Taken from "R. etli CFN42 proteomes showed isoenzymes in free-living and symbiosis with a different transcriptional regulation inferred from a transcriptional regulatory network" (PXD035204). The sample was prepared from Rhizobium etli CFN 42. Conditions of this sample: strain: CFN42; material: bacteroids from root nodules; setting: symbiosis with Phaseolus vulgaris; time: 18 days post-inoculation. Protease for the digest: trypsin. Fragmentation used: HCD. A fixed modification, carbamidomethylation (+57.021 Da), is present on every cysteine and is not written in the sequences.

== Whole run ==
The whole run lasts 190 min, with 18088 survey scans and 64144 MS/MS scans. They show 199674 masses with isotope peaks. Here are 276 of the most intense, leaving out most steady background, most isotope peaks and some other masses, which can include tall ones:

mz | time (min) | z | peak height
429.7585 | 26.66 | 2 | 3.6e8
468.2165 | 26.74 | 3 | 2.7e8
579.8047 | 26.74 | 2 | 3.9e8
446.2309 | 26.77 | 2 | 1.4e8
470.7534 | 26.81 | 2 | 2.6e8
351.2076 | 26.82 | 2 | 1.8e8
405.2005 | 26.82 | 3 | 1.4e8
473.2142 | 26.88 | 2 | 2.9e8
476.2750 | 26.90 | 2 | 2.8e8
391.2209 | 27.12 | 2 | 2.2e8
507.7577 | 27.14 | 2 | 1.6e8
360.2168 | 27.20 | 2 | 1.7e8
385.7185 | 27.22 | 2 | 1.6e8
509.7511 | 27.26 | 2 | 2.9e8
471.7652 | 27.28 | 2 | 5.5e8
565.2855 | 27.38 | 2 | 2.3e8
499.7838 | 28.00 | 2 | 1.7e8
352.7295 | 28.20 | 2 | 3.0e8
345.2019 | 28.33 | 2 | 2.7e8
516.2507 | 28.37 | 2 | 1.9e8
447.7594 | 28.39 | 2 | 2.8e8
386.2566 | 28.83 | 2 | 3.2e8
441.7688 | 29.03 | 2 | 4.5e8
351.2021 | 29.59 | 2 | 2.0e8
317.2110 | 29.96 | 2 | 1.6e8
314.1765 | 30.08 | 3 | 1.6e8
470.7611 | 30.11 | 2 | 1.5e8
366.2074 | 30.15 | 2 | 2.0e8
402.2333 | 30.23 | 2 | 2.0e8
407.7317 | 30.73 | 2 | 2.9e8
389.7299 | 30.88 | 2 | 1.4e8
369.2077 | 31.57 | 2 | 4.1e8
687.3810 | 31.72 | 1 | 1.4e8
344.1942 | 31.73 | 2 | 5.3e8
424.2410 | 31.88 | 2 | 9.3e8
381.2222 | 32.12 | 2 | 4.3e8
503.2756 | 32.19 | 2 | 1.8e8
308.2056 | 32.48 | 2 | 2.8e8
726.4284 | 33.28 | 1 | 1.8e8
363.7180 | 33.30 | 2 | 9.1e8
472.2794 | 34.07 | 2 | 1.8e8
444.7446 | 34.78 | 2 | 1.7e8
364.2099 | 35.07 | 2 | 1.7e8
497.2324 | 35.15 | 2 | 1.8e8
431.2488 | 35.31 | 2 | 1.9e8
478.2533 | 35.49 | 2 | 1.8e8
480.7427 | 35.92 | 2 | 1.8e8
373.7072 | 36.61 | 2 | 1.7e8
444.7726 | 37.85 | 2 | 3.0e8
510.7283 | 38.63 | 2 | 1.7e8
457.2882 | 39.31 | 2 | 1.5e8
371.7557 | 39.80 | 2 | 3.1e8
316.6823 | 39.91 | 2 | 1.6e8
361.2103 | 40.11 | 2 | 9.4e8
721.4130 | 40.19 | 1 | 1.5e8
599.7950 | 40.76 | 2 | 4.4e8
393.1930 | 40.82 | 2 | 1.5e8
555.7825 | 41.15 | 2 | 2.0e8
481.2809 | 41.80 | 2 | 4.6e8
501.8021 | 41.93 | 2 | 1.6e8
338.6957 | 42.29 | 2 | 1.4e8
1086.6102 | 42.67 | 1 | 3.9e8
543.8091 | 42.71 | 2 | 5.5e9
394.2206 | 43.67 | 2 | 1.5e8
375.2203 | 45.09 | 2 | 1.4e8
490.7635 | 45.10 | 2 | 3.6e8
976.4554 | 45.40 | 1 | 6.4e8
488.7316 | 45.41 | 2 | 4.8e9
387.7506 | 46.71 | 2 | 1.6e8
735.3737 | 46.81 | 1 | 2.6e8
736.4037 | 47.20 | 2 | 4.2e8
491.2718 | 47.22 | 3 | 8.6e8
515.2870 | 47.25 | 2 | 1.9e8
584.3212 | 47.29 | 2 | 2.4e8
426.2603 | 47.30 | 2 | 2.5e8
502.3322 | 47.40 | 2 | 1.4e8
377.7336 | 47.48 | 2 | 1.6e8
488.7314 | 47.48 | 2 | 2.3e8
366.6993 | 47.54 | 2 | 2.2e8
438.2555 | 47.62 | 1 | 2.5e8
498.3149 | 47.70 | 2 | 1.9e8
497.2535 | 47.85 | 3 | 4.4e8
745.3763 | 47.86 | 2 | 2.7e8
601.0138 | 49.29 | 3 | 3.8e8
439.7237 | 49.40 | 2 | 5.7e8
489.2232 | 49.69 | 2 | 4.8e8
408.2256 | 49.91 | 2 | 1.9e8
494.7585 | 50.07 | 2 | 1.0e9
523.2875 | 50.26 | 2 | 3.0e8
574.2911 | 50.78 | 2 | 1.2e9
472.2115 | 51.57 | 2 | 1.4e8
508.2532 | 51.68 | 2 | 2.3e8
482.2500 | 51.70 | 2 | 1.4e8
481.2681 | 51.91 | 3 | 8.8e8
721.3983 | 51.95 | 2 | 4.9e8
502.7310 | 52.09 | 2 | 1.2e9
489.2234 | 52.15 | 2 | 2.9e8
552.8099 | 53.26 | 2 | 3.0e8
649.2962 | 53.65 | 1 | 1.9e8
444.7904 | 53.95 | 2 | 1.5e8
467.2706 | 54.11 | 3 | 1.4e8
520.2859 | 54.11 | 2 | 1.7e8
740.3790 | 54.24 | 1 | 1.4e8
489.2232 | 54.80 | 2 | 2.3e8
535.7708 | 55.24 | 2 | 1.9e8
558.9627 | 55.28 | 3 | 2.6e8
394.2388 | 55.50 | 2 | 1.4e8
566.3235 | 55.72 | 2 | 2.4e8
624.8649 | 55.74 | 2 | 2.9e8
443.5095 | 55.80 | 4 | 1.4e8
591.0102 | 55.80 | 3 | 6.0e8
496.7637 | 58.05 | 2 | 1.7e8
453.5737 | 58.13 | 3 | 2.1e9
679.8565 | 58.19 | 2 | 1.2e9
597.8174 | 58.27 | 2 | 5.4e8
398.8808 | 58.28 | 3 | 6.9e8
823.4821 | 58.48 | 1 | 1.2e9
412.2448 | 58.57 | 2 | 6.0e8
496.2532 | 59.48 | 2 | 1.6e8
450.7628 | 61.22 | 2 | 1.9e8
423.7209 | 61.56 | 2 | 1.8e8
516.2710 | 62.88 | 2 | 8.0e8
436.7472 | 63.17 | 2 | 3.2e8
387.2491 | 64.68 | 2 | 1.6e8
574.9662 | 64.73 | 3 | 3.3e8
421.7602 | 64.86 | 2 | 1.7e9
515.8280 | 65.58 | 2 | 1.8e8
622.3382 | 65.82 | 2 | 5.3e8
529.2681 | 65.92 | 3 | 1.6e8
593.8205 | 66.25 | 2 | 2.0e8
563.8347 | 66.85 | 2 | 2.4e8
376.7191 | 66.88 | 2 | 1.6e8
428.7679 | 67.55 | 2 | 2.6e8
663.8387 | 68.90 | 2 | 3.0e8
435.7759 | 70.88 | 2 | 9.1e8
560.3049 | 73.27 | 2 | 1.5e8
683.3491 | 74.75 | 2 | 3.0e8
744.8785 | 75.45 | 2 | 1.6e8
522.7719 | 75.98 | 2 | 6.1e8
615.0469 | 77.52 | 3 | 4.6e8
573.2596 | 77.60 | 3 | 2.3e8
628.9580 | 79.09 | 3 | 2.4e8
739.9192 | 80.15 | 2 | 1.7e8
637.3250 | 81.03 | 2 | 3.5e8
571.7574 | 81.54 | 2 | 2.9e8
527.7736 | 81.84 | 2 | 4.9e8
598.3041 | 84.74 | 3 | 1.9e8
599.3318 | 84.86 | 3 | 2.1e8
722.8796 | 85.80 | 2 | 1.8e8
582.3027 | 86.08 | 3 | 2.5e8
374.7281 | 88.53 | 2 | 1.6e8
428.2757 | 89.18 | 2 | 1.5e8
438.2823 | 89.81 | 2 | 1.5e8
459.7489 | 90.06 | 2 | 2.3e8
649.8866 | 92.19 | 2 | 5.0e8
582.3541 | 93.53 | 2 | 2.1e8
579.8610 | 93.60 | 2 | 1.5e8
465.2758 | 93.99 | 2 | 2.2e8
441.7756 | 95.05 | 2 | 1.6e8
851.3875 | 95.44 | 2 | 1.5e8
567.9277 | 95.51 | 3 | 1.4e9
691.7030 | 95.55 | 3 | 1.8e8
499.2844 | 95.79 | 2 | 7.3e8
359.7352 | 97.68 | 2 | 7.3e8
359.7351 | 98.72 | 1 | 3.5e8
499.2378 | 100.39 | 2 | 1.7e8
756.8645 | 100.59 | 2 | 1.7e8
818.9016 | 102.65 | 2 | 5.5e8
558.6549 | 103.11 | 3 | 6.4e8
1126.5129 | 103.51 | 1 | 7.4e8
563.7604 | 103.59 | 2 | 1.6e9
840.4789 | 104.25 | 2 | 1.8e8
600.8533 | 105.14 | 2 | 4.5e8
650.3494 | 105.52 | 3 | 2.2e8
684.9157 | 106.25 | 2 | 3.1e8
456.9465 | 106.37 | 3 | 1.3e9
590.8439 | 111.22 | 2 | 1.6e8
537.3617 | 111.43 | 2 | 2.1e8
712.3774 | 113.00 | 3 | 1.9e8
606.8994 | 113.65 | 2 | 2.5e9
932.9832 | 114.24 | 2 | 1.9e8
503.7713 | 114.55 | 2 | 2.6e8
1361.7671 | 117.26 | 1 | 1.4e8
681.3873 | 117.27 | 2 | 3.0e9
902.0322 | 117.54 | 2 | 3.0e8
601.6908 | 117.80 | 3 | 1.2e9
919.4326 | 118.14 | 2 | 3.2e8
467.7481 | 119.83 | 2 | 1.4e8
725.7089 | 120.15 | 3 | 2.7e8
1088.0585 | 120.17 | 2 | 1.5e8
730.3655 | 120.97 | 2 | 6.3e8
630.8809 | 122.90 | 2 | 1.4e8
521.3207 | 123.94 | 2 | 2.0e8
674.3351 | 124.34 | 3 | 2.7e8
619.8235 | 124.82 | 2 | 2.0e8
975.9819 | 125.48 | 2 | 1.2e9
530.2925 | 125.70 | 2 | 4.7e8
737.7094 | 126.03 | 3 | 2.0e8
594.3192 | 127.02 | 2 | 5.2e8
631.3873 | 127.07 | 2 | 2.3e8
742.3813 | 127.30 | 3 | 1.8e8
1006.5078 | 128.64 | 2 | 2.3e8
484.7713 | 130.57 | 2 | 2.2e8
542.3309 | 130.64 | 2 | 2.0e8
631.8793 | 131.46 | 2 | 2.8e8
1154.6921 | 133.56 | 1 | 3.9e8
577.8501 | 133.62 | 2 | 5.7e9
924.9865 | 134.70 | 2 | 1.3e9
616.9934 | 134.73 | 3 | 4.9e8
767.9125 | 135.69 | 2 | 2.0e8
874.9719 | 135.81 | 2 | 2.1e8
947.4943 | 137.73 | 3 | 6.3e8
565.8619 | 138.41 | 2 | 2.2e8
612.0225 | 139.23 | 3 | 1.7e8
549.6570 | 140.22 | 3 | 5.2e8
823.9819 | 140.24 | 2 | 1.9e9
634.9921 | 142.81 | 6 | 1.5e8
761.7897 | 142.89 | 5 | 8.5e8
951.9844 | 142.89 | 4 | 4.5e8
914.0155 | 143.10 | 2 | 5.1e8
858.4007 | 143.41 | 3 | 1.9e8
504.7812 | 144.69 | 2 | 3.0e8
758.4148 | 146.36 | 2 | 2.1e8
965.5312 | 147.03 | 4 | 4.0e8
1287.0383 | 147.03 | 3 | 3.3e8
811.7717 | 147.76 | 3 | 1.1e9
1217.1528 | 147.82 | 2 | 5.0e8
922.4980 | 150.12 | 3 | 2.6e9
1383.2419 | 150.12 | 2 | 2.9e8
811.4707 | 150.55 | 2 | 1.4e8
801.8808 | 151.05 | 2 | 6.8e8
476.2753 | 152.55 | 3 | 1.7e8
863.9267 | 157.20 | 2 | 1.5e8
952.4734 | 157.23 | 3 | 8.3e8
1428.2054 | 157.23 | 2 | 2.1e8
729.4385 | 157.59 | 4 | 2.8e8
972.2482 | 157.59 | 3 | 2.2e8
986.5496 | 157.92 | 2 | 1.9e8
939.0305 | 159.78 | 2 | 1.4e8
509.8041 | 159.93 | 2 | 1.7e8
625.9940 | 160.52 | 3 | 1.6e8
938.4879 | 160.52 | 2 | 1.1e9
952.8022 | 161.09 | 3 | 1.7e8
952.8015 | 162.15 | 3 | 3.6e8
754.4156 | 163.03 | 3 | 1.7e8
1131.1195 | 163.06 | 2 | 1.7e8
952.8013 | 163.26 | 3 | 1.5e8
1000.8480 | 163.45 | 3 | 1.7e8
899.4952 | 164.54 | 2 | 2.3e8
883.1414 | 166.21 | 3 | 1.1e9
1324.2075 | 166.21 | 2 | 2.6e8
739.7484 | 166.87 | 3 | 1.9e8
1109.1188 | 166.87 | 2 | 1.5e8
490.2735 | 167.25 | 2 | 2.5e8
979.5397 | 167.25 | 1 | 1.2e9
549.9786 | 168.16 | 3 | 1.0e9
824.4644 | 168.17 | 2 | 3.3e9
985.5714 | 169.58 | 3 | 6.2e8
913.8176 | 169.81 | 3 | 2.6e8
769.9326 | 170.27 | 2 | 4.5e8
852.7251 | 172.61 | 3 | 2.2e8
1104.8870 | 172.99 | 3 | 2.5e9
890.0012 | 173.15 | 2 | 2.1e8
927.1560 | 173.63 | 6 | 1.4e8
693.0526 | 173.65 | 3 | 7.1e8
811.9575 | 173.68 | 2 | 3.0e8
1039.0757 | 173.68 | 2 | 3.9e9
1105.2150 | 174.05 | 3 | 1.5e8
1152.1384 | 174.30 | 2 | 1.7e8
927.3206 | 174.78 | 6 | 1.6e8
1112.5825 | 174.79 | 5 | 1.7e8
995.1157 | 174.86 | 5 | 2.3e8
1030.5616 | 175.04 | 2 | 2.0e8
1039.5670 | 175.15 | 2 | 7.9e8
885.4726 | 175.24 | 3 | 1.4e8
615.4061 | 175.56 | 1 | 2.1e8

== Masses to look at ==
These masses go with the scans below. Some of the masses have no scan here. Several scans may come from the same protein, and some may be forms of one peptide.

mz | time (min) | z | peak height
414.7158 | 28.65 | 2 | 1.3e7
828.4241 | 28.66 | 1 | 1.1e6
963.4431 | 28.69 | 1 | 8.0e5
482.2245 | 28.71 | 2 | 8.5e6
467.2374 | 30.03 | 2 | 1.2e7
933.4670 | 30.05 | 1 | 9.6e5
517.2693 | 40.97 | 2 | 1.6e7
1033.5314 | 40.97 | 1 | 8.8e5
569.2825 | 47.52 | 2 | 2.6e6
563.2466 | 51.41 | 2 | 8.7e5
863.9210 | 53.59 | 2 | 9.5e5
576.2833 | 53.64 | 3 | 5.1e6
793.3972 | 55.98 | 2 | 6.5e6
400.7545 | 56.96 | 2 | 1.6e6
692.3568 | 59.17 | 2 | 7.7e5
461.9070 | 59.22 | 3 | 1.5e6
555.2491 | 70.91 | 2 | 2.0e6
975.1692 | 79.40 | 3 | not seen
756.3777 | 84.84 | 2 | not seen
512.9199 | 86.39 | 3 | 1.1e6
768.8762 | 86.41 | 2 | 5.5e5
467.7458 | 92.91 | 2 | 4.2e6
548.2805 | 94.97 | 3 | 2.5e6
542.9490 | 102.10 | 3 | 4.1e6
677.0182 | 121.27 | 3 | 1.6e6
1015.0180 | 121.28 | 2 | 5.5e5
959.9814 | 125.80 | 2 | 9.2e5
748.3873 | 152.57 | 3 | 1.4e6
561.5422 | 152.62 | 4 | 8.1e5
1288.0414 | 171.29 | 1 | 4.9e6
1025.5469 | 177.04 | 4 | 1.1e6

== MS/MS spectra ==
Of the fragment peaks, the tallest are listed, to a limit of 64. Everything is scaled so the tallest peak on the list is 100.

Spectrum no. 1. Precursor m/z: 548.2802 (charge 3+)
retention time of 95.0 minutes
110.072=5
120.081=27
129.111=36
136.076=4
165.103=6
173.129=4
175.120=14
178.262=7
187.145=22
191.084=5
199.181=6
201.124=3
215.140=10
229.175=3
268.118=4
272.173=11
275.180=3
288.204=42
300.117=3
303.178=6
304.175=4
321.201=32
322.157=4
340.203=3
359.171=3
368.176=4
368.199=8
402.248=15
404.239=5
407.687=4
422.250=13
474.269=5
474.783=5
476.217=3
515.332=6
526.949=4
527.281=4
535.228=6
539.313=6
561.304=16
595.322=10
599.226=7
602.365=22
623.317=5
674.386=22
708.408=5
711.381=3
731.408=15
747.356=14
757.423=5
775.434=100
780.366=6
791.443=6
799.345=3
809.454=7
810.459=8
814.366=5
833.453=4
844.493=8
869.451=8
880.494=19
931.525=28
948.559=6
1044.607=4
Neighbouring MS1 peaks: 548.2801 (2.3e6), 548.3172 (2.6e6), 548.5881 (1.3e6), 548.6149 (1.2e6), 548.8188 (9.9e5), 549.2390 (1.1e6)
Identified fragments:
110.07 imm H
175.12 y1
191.08 a2
300.12 b5(2+)
303.18 y2
402.25 y3
515.33 y4
526.95 prec-CH4SO(3+)
527.28 prec-CH4SO(3+) M+1
535.23 b5-CH4SO
599.23 b5
602.37 y5
731.41 y6
799.35 b7
844.49 y7
931.53 y8
1044.61 y9
Assignment: M[Oxidation]AENHISLESIVQR (0.99)
Protein: Homoserine dehydrogenase (thrA, Q2K917)

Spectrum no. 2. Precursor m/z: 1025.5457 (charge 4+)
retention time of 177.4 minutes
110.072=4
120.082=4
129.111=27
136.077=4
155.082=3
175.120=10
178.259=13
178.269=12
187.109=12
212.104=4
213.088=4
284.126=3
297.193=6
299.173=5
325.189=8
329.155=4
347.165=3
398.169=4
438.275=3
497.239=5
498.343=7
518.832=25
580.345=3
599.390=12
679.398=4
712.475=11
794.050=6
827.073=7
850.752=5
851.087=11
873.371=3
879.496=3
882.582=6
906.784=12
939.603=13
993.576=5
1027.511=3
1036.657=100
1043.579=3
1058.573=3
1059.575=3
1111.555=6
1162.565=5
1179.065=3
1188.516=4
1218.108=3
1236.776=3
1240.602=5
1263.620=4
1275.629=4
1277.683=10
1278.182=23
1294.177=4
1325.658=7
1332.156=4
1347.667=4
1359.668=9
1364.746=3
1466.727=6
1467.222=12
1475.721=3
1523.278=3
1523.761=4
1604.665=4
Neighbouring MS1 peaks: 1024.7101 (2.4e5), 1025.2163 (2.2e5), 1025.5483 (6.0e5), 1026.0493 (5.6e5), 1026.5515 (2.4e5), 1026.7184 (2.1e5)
Identified fragments: no assignments
Assignment: unknown

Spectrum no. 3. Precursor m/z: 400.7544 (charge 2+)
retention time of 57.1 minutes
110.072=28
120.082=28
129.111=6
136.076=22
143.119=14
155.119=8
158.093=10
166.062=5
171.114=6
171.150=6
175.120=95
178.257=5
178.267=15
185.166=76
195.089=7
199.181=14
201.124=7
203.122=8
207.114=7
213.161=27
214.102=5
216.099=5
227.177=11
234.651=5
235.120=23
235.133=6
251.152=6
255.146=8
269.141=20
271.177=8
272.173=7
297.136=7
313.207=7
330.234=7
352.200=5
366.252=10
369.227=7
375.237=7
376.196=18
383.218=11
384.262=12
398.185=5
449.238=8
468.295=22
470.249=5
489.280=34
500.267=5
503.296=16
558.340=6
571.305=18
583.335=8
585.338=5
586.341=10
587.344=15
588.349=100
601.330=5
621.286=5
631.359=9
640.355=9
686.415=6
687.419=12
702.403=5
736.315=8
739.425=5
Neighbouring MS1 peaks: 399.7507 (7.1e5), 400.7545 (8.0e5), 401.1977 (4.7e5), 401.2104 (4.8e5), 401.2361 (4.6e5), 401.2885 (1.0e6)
Identified fragments:
158.09 y1-NH3
175.12 y1
185.17 a2
201.12 int LS
213.16 b2
376.20 y3
489.28 y4
588.35 y5
687.42 y6
Assignment: LVVLSNR (0.80); alternatively anything else (0.20)
Protein: Regulator protein of stationary/sporulation gene expression (RHE_CH03479, Q2K4K1), if the peptide is right

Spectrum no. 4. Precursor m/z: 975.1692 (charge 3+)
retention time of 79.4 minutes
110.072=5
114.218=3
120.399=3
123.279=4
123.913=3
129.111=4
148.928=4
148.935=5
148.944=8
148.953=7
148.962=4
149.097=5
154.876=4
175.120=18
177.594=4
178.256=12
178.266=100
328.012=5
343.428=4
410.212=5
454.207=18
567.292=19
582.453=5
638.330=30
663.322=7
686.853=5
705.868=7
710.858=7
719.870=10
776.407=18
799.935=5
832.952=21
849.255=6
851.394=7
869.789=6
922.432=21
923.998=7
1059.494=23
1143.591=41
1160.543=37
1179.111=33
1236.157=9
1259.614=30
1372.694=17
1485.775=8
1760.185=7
Identified fragments:
110.07 imm H
175.12 y1
454.21 b4
567.29 b5
638.33 b6
663.32 b12(2+)
686.85 y12(2+)
710.86 b13-H2O(2+)
719.87 b13(2+)
776.41 b14(2+)
799.94 y14(2+)
832.95 b15(2+)
851.39 y7
869.79 y23(3+)
922.43 y8
924.00 b17-H2O(2+)
1059.49 y9
1143.59 y20(2+)
1160.54 y10
1179.11 y21(2+)
1259.61 y11
1372.69 y12
1485.78 y13
Assignment: STQHLAPSHHQTIILVTHATMEESVR (0.90)
Protein: Homoserine dehydrogenase (thrA, Q2K917)

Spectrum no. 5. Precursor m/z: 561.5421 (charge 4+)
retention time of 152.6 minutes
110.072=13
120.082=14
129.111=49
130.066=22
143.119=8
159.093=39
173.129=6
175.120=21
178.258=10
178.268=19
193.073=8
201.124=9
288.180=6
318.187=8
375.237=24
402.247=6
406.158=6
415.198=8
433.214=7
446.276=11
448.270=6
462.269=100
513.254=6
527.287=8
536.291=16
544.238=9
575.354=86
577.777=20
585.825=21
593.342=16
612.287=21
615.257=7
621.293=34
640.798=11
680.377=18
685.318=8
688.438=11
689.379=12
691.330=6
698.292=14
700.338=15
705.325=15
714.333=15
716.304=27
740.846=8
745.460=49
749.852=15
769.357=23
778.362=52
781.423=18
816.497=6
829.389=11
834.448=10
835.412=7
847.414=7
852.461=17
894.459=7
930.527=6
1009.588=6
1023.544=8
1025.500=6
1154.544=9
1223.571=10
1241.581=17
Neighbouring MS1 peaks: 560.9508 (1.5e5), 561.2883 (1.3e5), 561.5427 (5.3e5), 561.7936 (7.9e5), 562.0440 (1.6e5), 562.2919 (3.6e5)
Identified fragments:
110.07 imm H
120.08 imm F
159.09 imm W
173.13 int LS-CO
175.12 y1
201.12 int LS
288.18 y5(2+)
375.24 y3
462.27 y4
513.25 b9(2+)
575.35 y5
577.78 b10(2+)
612.29 b11-H2O(2+)
621.29 b11(2+)
688.44 y6
705.33 b12-H2O(2+)
714.33 b12(2+)
740.85 b13-H2O(2+)
745.46 y7
749.85 b13(2+)
769.36 b14-H2O(2+)
778.36 b14(2+)
816.50 y8
894.46 b8
1025.50 b9
1154.54 b10
1223.57 b11-H2O
1241.58 b11
Assignment: AFGHRPEVMESWAGLLSSIR (0.99)
Protein: Hypothetical conserved protein (RHE_CH01715, Q2K9H6)

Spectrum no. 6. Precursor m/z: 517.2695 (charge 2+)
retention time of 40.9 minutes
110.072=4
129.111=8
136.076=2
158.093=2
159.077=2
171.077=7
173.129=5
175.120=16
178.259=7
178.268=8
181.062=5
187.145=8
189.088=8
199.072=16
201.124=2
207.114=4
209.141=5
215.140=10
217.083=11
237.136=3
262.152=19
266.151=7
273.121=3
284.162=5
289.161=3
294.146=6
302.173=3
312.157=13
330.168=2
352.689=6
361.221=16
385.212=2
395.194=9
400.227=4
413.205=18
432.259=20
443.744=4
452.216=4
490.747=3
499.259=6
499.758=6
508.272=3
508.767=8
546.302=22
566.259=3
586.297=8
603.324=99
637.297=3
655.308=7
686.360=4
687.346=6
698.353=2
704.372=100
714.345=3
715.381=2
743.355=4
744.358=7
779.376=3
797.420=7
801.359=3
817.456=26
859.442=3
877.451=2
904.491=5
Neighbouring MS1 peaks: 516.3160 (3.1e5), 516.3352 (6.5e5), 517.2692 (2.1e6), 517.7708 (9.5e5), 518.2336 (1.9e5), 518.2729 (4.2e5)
Identified fragments:
158.09 y1-NH3
159.08 int TG
173.13 int SL-CO
175.12 y1
187.15 int LT-CO
189.09 a2
199.07 b2-H2O
201.12 int SL
215.14 int LT
217.08 b2
262.15 y2
273.12 int TGN
302.17 a3
312.16 b3-H2O
330.17 b3
352.69 y7(2+)
361.22 y3
400.23 y8-H2O(2+)
413.21 b4-H2O
432.26 y4
443.74 y9-H2O(2+)
546.30 y5
586.30 y6-NH3
603.32 y6
655.31 b7-H2O
686.36 y7-H2O
687.35 y7-NH3
704.37 y7
817.46 y8
904.49 y9
Assignment: ESLTGNAVSR (0.99)
Protein: Homoserine dehydrogenase (thrA, Q2K917)

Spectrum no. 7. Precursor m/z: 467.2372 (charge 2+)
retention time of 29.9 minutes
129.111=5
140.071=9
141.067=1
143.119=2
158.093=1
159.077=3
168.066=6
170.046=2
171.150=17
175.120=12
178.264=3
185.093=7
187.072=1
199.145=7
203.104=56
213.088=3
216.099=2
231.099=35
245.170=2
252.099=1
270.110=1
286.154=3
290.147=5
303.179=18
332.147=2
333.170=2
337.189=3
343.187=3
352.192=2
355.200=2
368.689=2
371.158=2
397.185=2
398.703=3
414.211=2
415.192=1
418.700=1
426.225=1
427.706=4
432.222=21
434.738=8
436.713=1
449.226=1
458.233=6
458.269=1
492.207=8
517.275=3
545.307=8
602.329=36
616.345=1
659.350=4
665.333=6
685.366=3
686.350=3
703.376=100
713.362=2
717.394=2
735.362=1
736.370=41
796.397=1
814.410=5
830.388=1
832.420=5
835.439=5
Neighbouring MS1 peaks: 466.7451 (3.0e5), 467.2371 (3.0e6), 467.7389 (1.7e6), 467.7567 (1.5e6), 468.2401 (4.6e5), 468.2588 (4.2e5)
Identified fragments:
141.07 int TG-H2O
158.09 y1-NH3
159.08 int TG
175.12 y1
203.10 a2
213.09 b2-H2O
231.10 b2
286.15 y2-NH3
303.18 y2
332.15 b3
343.19 y6-H2O(2+)
352.19 y6(2+)
371.16 b4-H2O
414.21 y3-H2O
415.19 y3-NH3
432.22 y3
458.23 prec-H2O(2+)
545.31 y4
602.33 y5
685.37 y6-H2O
686.35 y6-NH3
703.38 y6
814.41 y7-H2O
832.42 y7
Assignment: TETGIEQR (0.99)
Protein: Homoserine dehydrogenase (thrA, Q2K917)

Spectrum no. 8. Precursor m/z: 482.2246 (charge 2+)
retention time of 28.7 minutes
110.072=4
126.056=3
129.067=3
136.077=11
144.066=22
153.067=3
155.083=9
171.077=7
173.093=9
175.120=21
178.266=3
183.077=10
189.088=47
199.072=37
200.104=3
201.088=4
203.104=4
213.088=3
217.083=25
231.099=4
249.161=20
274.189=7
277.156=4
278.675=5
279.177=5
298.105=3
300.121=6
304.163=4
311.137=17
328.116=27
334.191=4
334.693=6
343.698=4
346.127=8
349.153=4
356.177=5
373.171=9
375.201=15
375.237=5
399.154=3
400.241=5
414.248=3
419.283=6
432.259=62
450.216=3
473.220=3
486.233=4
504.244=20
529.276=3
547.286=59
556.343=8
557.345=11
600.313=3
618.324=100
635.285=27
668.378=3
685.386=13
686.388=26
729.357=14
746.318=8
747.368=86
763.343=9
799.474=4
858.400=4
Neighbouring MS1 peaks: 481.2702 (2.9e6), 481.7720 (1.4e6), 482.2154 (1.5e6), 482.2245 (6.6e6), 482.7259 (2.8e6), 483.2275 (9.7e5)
Identified fragments:
173.09 int EA-CO
175.12 y1
183.08 int EA-H2O
189.09 a2
199.07 b2-H2O
201.09 int EA
203.10 int TE-CO
213.09 int TE-H2O
217.08 b2
231.10 int TE
274.19 y2
328.12 b3-H2O
346.13 b3
375.24 y3
399.15 b4-H2O
414.25 y4-H2O
432.26 y4
473.22 prec-H2O(2+)
529.28 y5-H2O
547.29 y5
600.31 y6-H2O
618.32 y6
729.36 y7-H2O
747.37 y7
Assignment: DTEADGTVR (0.99)
Protein: 4-hydroxyproline 2-epimerase (RHE_CH00452, Q2KD13)

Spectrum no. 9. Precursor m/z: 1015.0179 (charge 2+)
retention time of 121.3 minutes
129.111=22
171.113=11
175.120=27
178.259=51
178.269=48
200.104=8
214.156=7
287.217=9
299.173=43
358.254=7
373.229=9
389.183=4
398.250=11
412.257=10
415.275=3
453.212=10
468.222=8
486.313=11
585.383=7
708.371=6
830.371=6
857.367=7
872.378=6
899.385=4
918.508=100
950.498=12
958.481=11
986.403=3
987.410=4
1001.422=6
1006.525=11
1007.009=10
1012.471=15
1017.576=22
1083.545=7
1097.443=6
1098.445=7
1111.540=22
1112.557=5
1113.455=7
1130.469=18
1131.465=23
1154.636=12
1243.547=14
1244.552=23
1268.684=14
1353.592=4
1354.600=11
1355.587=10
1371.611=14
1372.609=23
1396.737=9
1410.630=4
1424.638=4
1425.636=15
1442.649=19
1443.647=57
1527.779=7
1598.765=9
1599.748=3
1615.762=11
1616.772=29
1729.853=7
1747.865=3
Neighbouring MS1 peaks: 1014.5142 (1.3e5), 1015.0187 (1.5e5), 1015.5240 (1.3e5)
Identified fragments:
175.12 y1
389.18 int PAGY
708.37 y6
918.51 y8
958.48 y17(2+)
1012.47 b9
1017.58 y9
1083.55 a10
1111.54 b10
1154.64 y10
1268.68 y11
1396.74 y12
1527.78 y13
1729.85 y15-H2O
1747.87 y15
Assignment: LPAGYMQNHVPLGLYAER (0.90)
Protein: Coproporphyrinogen-III oxidase (RHE_PD00300, Q8KLH9)

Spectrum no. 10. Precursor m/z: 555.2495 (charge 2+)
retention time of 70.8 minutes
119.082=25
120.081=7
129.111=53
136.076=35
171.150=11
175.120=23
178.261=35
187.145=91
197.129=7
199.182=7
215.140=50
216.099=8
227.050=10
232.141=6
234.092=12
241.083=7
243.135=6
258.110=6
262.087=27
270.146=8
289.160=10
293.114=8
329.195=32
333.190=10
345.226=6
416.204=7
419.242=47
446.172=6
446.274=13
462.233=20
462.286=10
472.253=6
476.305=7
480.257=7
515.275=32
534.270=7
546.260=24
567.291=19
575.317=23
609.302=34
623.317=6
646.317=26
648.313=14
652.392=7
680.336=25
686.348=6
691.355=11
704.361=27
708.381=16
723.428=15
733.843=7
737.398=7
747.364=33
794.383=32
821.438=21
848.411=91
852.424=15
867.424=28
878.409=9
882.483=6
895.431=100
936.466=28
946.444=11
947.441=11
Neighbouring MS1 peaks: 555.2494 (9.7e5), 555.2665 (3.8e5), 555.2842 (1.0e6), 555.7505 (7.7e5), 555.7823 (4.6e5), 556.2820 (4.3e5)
Identified fragments:
175.12 y1
232.14 y2
234.09 a2
262.09 b2
329.20 y3
446.17 b4-H2O
515.28 y4
646.32 y5
747.36 y6
848.41 y7
Assignment: TCTTMWPGR (0.99)
Protein: 4-hydroxyproline 2-epimerase (RHE_CH00452, Q2KD13)

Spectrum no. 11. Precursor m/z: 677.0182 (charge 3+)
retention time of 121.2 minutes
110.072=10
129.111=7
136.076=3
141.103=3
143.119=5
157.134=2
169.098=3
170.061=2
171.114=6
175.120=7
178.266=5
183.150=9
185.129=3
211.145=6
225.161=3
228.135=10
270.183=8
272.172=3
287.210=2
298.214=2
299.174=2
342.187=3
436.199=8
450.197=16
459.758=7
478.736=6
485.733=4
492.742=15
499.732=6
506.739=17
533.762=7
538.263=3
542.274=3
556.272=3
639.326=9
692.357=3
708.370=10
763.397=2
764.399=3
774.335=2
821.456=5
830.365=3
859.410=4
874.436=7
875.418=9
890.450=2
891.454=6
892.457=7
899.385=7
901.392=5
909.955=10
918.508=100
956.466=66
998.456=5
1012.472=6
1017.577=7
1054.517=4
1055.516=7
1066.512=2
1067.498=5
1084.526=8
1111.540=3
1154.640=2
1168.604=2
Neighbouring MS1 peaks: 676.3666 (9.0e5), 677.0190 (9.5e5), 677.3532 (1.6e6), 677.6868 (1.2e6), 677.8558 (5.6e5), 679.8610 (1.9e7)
The same neutral mass as scan 9, at another charge and at about the same time. The peaks in common include scan 9's b9, b10, y1, y6, y8, y9 and y10.
Identified fragments:
110.07 imm H
136.08 imm Y
141.10 int PA-CO
143.12 int LG-CO
169.10 int PA
171.11 int LG
175.12 y1
183.15 a2
211.15 b2
459.76 y8(2+)
506.74 b9(2+)
538.26 y4
556.27 b10(2+)
639.33 y17(3+)
708.37 y6
764.40 y13(2+)
821.46 y7
874.44 y15(2+)
875.42 b8
909.96 y16(2+)
918.51 y8
1012.47 b9
1017.58 y9
1111.54 b10
1154.64 y10
Assignment: LPAGYMQNHVPLGLYAER (0.99)
Protein: Coproporphyrinogen-III oxidase (RHE_PD00300, Q8KLH9)

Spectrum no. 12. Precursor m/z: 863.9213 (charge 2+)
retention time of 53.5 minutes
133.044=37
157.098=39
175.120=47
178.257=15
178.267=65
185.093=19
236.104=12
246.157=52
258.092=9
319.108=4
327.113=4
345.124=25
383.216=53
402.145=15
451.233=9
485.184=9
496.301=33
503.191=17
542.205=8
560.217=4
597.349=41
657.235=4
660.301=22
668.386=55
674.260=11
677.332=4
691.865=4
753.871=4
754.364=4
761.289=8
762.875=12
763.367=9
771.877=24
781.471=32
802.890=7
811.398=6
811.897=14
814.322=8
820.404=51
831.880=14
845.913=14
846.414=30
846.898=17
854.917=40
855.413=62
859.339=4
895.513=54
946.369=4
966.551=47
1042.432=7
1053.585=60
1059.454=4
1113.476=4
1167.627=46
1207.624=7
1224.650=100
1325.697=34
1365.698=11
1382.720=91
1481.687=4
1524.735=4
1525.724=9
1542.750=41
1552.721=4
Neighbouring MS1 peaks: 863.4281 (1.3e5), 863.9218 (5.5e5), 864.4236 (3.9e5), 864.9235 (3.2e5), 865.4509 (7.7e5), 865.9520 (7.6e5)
Identified fragments:
133.04 imm C(cam)
157.10 a2
175.12 y1
185.09 b2
246.16 y2
258.09 int PC
319.11 int CGT
327.11 b3-H2O
345.12 b3
383.22 y3
402.15 b4
485.18 b5-H2O
496.30 y4
503.19 b5
542.21 b6-H2O
560.22 b6
597.35 y5
657.24 b7-NH3
668.39 y6
674.26 b7
691.87 y14(2+)
761.29 b8
762.88 y15-H2O(2+)
763.37 y15-NH3(2+)
771.88 y15(2+)
781.47 y7
811.40 y16-H2O(2+)
811.90 y16-NH3(2+)
814.32 b9-H2O
820.40 y16(2+)
854.92 prec-H2O(2+)
855.41 prec-NH3(2+)
895.51 y8
946.37 b10
966.55 y9
1042.43 b11-NH3
1053.59 y10
1059.45 b11
1113.48 b12-NH3
1167.63 y11
1207.62 y12-NH3
1224.65 y12
1325.70 y13
1365.70 y14-NH3
1382.72 y14
1481.69 b15
1524.74 y15-H2O
1525.72 y15-NH3
1542.75 y15
1552.72 b16
Assignment: SPCGTGNSANLATLHAR (0.99)
Protein: 4-hydroxyproline 2-epimerase (RHE_CH00452, Q2KD13)

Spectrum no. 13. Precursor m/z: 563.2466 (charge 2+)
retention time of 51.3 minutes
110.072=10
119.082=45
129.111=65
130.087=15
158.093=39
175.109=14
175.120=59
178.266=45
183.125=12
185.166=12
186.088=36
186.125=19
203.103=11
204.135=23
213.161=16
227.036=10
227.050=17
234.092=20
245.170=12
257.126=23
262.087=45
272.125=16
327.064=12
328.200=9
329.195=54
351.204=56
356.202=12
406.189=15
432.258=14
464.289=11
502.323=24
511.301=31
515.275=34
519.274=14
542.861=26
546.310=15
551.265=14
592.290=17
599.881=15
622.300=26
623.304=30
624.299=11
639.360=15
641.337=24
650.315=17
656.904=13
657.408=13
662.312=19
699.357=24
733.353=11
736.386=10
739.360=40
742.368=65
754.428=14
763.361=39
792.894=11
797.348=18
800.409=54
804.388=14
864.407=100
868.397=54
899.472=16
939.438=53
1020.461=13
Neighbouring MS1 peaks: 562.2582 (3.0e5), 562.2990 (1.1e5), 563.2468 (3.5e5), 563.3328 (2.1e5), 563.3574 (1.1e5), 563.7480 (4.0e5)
Against scan 10, this peptide measures about 15.99 Da heavier. Shared peaks include scan 10's b2, y1, y3 and y4. Moved by the same mass: that scan's y5 to 662.31, y6 to 763.36, y7 to 864.41.
Identified fragments:
158.09 y1-NH3
175.12 y1
234.09 a2
262.09 b2
329.20 y3
515.28 y4
662.31 y5
699.36 y6-CH4SO
763.36 y6
800.41 y7-CH4SO
864.41 y7
Assignment: TCTTM[Oxidation]WPGR (0.99)
Protein: 4-hydroxyproline 2-epimerase (RHE_CH00452, Q2KD13)

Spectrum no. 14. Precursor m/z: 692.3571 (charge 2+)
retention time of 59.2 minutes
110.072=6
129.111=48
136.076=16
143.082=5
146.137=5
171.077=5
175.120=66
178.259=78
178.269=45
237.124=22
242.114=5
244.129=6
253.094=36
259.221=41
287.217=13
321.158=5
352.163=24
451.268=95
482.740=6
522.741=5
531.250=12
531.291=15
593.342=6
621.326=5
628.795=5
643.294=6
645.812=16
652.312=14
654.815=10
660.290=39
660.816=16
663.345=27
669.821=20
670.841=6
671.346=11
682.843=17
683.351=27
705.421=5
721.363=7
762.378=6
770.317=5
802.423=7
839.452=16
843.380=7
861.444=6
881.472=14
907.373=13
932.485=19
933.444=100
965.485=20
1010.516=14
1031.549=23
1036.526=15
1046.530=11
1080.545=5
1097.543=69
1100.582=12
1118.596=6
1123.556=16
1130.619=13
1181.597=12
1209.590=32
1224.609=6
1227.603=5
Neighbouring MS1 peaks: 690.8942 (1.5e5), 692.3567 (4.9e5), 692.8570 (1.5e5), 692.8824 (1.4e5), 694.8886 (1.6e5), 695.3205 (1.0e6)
Identified fragments:
136.08 imm Y
143.08 b2
175.12 y1
244.13 b3
321.16 y2-NH3
451.27 y3
621.33 y10(2+)
663.35 y5
683.35 prec-H2O(2+)
721.36 b7
802.42 y6-NH3
933.44 b9
965.49 y7-NH3
1036.53 y8-NH3
1046.53 b10
1123.56 y9-NH3
1181.60 a11
1209.59 b11
1224.61 y10-NH3
Assignment: AATSAYRPDLYR (0.99)
Protein: Nitrate ABC transporter, ATP-binding protein (nrtCch, Q2K9A7)

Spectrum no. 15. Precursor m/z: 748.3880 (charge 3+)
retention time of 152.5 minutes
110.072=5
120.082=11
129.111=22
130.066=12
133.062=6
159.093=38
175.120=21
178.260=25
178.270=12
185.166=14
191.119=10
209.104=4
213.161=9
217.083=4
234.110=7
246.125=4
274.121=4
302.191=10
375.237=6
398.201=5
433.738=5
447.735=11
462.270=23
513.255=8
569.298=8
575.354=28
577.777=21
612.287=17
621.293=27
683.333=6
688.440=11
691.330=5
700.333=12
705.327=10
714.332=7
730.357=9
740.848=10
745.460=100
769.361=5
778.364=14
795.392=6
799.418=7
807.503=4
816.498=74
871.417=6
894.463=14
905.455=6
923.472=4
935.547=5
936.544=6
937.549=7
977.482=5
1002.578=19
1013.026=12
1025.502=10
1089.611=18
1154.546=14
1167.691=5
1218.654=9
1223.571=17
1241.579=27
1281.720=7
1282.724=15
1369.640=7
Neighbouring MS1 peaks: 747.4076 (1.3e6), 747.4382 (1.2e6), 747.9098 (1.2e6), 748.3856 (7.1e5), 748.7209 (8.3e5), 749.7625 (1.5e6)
The same neutral mass as scan 5, at another charge and at about the same time. The peaks in common include scan 5's b14(2+), y1, y3, y4, y5, y6, y7 and y8.
Identified fragments:
110.07 imm H
120.08 imm F
159.09 imm W
175.12 y1
191.12 a2
217.08 int ES
246.13 int SW-CO
274.12 int SW
375.24 y3
398.20 b7(2+)
447.74 b8(2+)
462.27 y4
513.26 b9(2+)
569.30 b5
575.35 y5
577.78 b10(2+)
612.29 b11-H2O(2+)
621.29 b11(2+)
688.44 y6
705.33 b12-H2O(2+)
714.33 b12(2+)
740.85 b13-H2O(2+)
745.46 y7
769.36 b14-H2O(2+)
778.36 b14(2+)
795.39 b7
816.50 y8
894.46 b8
1002.58 y9
1013.03 y18(2+)
1025.50 b9
1089.61 y10
1154.55 b10
1218.65 y11
1223.57 b11-H2O
1241.58 b11
Assignment: AFGHRPEVMESWAGLLSSIR (0.99)
Protein: Hypothetical conserved protein (RHE_CH01715, Q2K9H6)

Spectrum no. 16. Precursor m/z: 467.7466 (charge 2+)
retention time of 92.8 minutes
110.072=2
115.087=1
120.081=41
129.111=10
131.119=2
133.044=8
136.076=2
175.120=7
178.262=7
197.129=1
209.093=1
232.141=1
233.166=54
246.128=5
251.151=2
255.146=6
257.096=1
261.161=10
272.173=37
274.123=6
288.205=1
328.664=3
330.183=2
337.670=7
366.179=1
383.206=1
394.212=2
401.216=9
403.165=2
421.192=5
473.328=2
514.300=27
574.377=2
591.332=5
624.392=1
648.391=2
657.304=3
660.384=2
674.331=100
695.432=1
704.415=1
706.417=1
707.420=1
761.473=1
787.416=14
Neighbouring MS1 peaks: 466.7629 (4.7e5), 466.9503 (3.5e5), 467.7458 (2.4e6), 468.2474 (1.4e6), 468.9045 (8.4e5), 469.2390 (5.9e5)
Identified fragments:
120.08 imm F
133.04 imm C(cam)
175.12 y1
233.17 a2
246.13 int LC-CO
255.15 y2-NH3
261.16 b2
272.17 y2
274.12 int LC
328.66 y5-H2O(2+)
337.67 y5(2+)
383.21 y3-H2O
394.21 y6(2+)
401.22 y3
403.17 int CLE
421.19 b3
514.30 y4
657.30 y5-NH3
674.33 y5
787.42 y6
Assignment: FLCLEPR (0.99)
Protein: 4-hydroxyproline 2-epimerase (RHE_CH00452, Q2KD13)

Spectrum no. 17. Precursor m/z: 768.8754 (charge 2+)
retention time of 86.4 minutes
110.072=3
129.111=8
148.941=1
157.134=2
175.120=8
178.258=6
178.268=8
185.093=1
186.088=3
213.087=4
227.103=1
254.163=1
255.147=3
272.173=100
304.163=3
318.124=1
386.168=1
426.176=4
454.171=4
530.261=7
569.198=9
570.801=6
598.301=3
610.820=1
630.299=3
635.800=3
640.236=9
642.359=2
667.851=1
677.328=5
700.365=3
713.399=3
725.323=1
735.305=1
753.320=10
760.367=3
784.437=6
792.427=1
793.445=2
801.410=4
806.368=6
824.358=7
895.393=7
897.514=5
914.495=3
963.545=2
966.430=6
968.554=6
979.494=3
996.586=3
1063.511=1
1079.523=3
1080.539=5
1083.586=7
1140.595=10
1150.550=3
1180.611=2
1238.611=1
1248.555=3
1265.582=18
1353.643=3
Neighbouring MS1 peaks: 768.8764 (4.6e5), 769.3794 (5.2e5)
Identified fragments:
110.07 imm H
175.12 y1
185.09 int DP-CO
213.09 int DP
254.16 y2-H2O
255.15 y2-NH3
272.17 y2
426.18 a4
454.17 b4
569.20 b5
610.82 y12(2+)
640.24 b6
642.36 y6
667.85 y13(2+)
713.40 y7
725.32 a7
735.31 b7-H2O
753.32 b7
760.37 prec-NH3(2+)
784.44 y8
824.36 b8
895.39 b9
897.51 y9
966.43 b10
968.55 y10
1079.52 b11
1083.59 y11
1150.55 b12
1248.56 b13-NH3
1265.58 b13
Assignment: SDNHDALAAALADPR (0.99)
Protein: Nitrate ABC transporter, ATP-binding protein (nrtCch, Q2K9A7)

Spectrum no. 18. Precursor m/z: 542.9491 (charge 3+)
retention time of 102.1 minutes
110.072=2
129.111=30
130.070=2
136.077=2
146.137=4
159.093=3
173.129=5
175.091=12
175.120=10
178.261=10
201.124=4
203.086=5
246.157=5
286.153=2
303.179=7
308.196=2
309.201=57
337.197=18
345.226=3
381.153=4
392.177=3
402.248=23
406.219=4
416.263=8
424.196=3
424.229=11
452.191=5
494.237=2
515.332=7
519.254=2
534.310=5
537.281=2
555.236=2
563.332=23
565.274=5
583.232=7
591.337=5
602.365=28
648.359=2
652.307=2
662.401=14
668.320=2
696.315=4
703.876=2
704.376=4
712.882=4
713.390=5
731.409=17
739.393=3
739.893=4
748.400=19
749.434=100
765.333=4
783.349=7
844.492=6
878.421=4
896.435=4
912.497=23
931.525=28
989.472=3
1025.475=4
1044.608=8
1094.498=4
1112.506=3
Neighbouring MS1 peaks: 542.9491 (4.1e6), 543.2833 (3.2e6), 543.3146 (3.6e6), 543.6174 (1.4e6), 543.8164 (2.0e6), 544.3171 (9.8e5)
Relative to scan 1, this peptide measures about 15.99 Da lighter. Recurring here: scan 1's y2, y3, y4, y5, y6, y7, y8 and y9. Shifted by that mass: that scan's b5 to 583.23, b7 to 783.35.
Identified fragments:
110.07 imm H
173.13 int IS-CO
175.09 a2
175.12 y1
201.12 int IS
203.09 b2
286.15 y2-NH3
303.18 y2
381.15 int ENH
392.18 b7(2+)
402.25 y3
452.19 int AENH
494.24 int ENHI
515.33 y4
555.24 a5
583.23 b5
591.34 y10(2+)
602.37 y5
648.36 y11(2+)
668.32 a6
696.32 b6
703.88 y12-H2O(2+)
712.88 y12(2+)
713.39 y6-H2O
731.41 y6
739.39 y13-H2O(2+)
739.89 y13-NH3(2+)
748.40 y13(2+)
765.33 b7-H2O
783.35 b7
844.49 y7
878.42 b8-H2O
896.44 b8
931.53 y8
1025.48 b9
1044.61 y9
1094.50 b10-H2O
1112.51 b10
Assignment: MAENHISLESIVQR (0.99)
Protein: Homoserine dehydrogenase (thrA, Q2K917)

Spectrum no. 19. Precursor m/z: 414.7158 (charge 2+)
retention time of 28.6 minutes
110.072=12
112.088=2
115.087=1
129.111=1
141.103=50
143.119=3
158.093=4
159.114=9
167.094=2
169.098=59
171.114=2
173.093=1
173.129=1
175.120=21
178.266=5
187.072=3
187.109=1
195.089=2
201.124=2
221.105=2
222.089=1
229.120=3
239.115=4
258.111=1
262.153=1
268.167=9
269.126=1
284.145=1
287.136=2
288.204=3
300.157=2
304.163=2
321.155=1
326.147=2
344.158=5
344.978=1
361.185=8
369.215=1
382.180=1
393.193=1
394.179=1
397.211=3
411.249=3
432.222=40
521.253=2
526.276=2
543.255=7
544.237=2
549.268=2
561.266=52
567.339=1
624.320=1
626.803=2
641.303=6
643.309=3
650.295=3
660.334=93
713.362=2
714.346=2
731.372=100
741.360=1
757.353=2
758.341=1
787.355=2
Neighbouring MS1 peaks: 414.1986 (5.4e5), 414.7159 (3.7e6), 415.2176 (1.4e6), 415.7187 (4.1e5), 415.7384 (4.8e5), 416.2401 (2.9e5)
Identified fragments:
112.09 imm R-NH3
141.10 a2
143.12 int AV-CO
158.09 y1-NH3
169.10 b2
171.11 int AV
175.12 y1
187.07 int GE
201.12 int VE-CO
229.12 int VE
258.11 int EAG
268.17 b3
287.14 y2-NH3
300.16 int AVE
304.16 y2
344.16 y3-NH3
361.19 y3
369.22 a4
397.21 b4
432.22 y4
543.26 y5-H2O
544.24 y5-NH3
561.27 y5
643.31 y6-NH3
660.33 y6
713.36 y7-H2O
714.35 y7-NH3
731.37 y7
Assignment: PAVEAGER (0.90)

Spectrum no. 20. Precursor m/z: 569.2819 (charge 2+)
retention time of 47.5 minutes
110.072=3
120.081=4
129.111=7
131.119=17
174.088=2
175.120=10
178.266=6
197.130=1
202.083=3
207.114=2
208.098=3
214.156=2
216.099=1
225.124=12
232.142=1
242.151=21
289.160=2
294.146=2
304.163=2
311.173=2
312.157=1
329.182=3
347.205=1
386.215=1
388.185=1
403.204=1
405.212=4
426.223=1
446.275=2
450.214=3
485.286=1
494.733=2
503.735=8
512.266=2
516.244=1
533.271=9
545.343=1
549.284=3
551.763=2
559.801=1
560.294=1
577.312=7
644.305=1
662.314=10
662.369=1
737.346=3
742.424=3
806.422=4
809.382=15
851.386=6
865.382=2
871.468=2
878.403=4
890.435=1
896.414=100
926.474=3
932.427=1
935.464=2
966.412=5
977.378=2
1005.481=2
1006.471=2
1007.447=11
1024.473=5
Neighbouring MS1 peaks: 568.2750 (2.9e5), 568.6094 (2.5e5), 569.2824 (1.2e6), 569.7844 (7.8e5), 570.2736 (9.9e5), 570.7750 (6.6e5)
Identified fragments:
120.08 imm F
175.12 y1
214.16 a2
216.10 int QS
225.12 b2-NH3
242.15 b2
304.16 y2
311.17 b3-H2O
312.16 b3-NH3
329.18 b3
388.19 y3-NH3
405.21 y3
503.74 y8-H2O(2+)
516.24 y4-NH3
533.27 y4
644.31 y5-H2O
662.31 y5
809.38 y6
878.40 y7-H2O
896.41 y7
1006.47 y8-H2O
1007.45 y8-NH3
1024.47 y8
Assignment: LQSFEQTER (0.99)
Protein: Coproporphyrinogen-III oxidase (RHE_PD00300, Q8KLH9)
Likely also present: MDGCQVVATR, 2+, precursor 568.76. Ions: y3 347.21, y4 446.28, y5 545.34, y9 1005.48

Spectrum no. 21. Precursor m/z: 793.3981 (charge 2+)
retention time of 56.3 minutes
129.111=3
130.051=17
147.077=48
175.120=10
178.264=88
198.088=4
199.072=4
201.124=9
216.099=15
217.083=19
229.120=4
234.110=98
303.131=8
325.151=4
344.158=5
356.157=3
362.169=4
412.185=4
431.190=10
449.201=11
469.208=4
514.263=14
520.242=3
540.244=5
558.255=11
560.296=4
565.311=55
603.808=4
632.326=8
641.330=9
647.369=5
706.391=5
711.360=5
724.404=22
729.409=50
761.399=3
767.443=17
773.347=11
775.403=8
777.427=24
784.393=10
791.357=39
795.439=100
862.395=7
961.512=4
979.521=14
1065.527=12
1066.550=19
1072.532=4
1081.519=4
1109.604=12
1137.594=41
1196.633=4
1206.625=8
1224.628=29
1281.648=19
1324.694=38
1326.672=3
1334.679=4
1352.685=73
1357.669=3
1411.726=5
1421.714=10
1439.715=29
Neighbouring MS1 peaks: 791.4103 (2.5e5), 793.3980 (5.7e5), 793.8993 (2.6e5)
Identified fragments:
130.05 y1-NH3
147.08 y1
201.12 a2
216.10 y2-H2O
217.08 y2-NH3
229.12 b2
234.11 y2
303.13 int SASG
344.16 y4-H2O
362.17 y4
431.19 y5-H2O
449.20 y5
514.26 b4
520.24 y6
560.30 b11-H2O(2+)
603.81 b12-H2O(2+)
632.33 b13-H2O(2+)
641.33 b13(2+)
706.39 b6-H2O
711.36 b15-H2O(2+)
724.40 b6
767.44 a7
773.35 y9-H2O
777.43 b7-H2O
784.39 prec-H2O(2+)
791.36 y9
795.44 b7
862.40 y10
961.51 b9-H2O
979.52 b9
1066.55 b10
1072.53 y12
1109.60 a11
1137.59 b11
1196.63 a12
1206.63 b12-H2O
1224.63 b12
1281.65 b13
1324.69 a14
1334.68 b14-H2O
1352.69 b14
1357.67 y14
1411.73 a15
1421.71 b15-H2O
1439.72 b15
Assignment: EVERPLAPSSASGASQ (0.99)
Protein: Hypothetical conserved protein (RHE_CH01715, Q2K9H6)

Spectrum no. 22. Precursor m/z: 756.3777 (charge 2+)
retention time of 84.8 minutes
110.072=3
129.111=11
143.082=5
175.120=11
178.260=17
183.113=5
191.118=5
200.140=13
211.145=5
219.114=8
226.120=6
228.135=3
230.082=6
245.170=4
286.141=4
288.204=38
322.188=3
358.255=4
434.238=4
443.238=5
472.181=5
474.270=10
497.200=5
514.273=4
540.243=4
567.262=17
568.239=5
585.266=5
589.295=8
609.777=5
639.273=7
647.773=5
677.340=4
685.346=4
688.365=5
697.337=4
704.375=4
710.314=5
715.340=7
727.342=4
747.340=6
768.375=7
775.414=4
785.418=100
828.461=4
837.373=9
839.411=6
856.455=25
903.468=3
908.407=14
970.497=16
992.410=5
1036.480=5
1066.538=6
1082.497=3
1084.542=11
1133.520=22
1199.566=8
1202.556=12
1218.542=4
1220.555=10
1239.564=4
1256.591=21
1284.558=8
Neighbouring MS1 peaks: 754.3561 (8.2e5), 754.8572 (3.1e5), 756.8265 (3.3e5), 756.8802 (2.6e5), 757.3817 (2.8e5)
Identified fragments:
143.08 b2
175.12 y1
286.14 int LGD
288.20 y2
474.27 y4
589.30 y5
639.27 b7-NH3
685.35 y13(2+)
688.37 y6
710.31 b8-NH3
727.34 b8
785.42 y7
856.46 y8
970.50 y9
1066.54 y10-H2O
1084.54 y10
1199.57 y11
1239.56 y12-NH3
1256.59 y12
Assignment: AALGDNNAPVDADIR (0.99)
Protein: Nitrate ABC transporter, ATP-binding protein (nrtCch, Q2K9A7)

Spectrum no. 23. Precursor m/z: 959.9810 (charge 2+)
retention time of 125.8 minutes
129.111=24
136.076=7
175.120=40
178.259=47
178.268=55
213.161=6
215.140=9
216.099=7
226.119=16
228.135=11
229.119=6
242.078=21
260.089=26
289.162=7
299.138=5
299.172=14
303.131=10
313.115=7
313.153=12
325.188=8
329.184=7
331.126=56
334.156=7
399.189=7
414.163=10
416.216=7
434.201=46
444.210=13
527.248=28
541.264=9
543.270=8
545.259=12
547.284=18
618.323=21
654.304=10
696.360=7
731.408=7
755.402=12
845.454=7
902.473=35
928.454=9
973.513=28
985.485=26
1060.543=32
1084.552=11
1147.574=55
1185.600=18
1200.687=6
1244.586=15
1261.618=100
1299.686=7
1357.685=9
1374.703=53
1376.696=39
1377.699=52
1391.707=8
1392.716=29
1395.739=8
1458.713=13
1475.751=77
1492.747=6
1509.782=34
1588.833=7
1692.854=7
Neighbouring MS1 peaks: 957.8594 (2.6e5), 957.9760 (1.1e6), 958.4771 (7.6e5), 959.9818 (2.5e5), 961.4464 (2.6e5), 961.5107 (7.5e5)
Identified fragments: no assignments
Assignment: none found

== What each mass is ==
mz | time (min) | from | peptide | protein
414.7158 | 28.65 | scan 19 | PAVEAGER | -
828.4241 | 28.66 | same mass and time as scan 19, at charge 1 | PAVEAGER | -
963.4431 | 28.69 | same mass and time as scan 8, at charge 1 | DTEADGTVR | RHE_CH00452
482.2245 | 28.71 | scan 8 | DTEADGTVR | RHE_CH00452
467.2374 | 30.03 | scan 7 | TETGIEQR | thrA
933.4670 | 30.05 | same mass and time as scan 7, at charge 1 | TETGIEQR | thrA
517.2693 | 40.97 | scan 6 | ESLTGNAVSR | thrA
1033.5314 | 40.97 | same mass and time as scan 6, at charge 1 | ESLTGNAVSR | thrA
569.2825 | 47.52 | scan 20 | LQSFEQTER | Coproporphyrinogen-III oxidase (Q8KLH9)
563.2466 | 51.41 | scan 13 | TCTTM[Oxidation]WPGR | RHE_CH00452
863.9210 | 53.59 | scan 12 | SPCGTGNSANLATLHAR | RHE_CH00452
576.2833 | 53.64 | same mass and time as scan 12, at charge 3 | SPCGTGNSANLATLHAR | RHE_CH00452
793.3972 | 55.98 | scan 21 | EVERPLAPSSASGASQ | Hypothetical conserved protein (Q2K9H6)
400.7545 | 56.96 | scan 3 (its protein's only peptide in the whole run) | LVVLSNR (uncertain) | Regulator protein of stationary/sporulation gene expression (Q2K4K1), if the peptide is right (rests on one peptide)
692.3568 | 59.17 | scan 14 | AATSAYRPDLYR | nrtCch
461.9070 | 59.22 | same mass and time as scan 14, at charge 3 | AATSAYRPDLYR | nrtCch
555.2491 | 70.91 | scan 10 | TCTTMWPGR | RHE_CH00452
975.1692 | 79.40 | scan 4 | STQHLAPSHHQTIILVTHATMEESVR | thrA
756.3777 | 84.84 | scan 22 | AALGDNNAPVDADIR | nrtCch
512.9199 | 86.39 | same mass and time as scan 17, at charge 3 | SDNHDALAAALADPR | nrtCch
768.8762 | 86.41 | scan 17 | SDNHDALAAALADPR | nrtCch
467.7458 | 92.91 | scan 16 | FLCLEPR | RHE_CH00452
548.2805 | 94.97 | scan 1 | M[Oxidation]AENHISLESIVQR | thrA
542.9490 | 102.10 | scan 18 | MAENHISLESIVQR | thrA
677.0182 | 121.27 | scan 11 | LPAGYMQNHVPLGLYAER | Coproporphyrinogen-III oxidase (Q8KLH9)
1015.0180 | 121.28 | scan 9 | LPAGYMQNHVPLGLYAER | Coproporphyrinogen-III oxidase (Q8KLH9)
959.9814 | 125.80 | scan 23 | unknown | -
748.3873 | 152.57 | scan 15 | AFGHRPEVMESWAGLLSSIR | Hypothetical conserved protein (Q2K9H6)
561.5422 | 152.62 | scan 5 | AFGHRPEVMESWAGLLSSIR | Hypothetical conserved protein (Q2K9H6)
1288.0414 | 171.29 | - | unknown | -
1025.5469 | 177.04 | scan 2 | unknown | -

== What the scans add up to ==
- Scans 1, 4, 6, 7 and 18: 4 peptides of Homoserine dehydrogenase (thrA, Q2K917). These scans cover residues 146-155, 257-264 and 374-413 of its 441 residues.
- Scans 5, 15 and 21: 2 peptides of Hypothetical conserved protein (RHE_CH01715, Q2K9H6). These scans cover residues 35-54 and 192-207 of its 207 residues.
- Scans 8, 10, 12, 13 and 16: 4 peptides of 4-hydroxyproline 2-epimerase (RHE_CH00452, Q2KD13). These scans cover residues 53-59, 232-249 and 253-269 of its 345 residues.
- Scans 9, 11 and 20: 2 peptides of Coproporphyrinogen-III oxidase (RHE_PD00300, Q8KLH9). These scans cover residues 181-189 and 328-345 of its 450 residues.
- Scans 14, 17 and 22: 3 peptides of Nitrate ABC transporter, ATP-binding protein (nrtCch, Q2K9A7). These scans cover residues 271-285 and 354-380 of its 423 residues.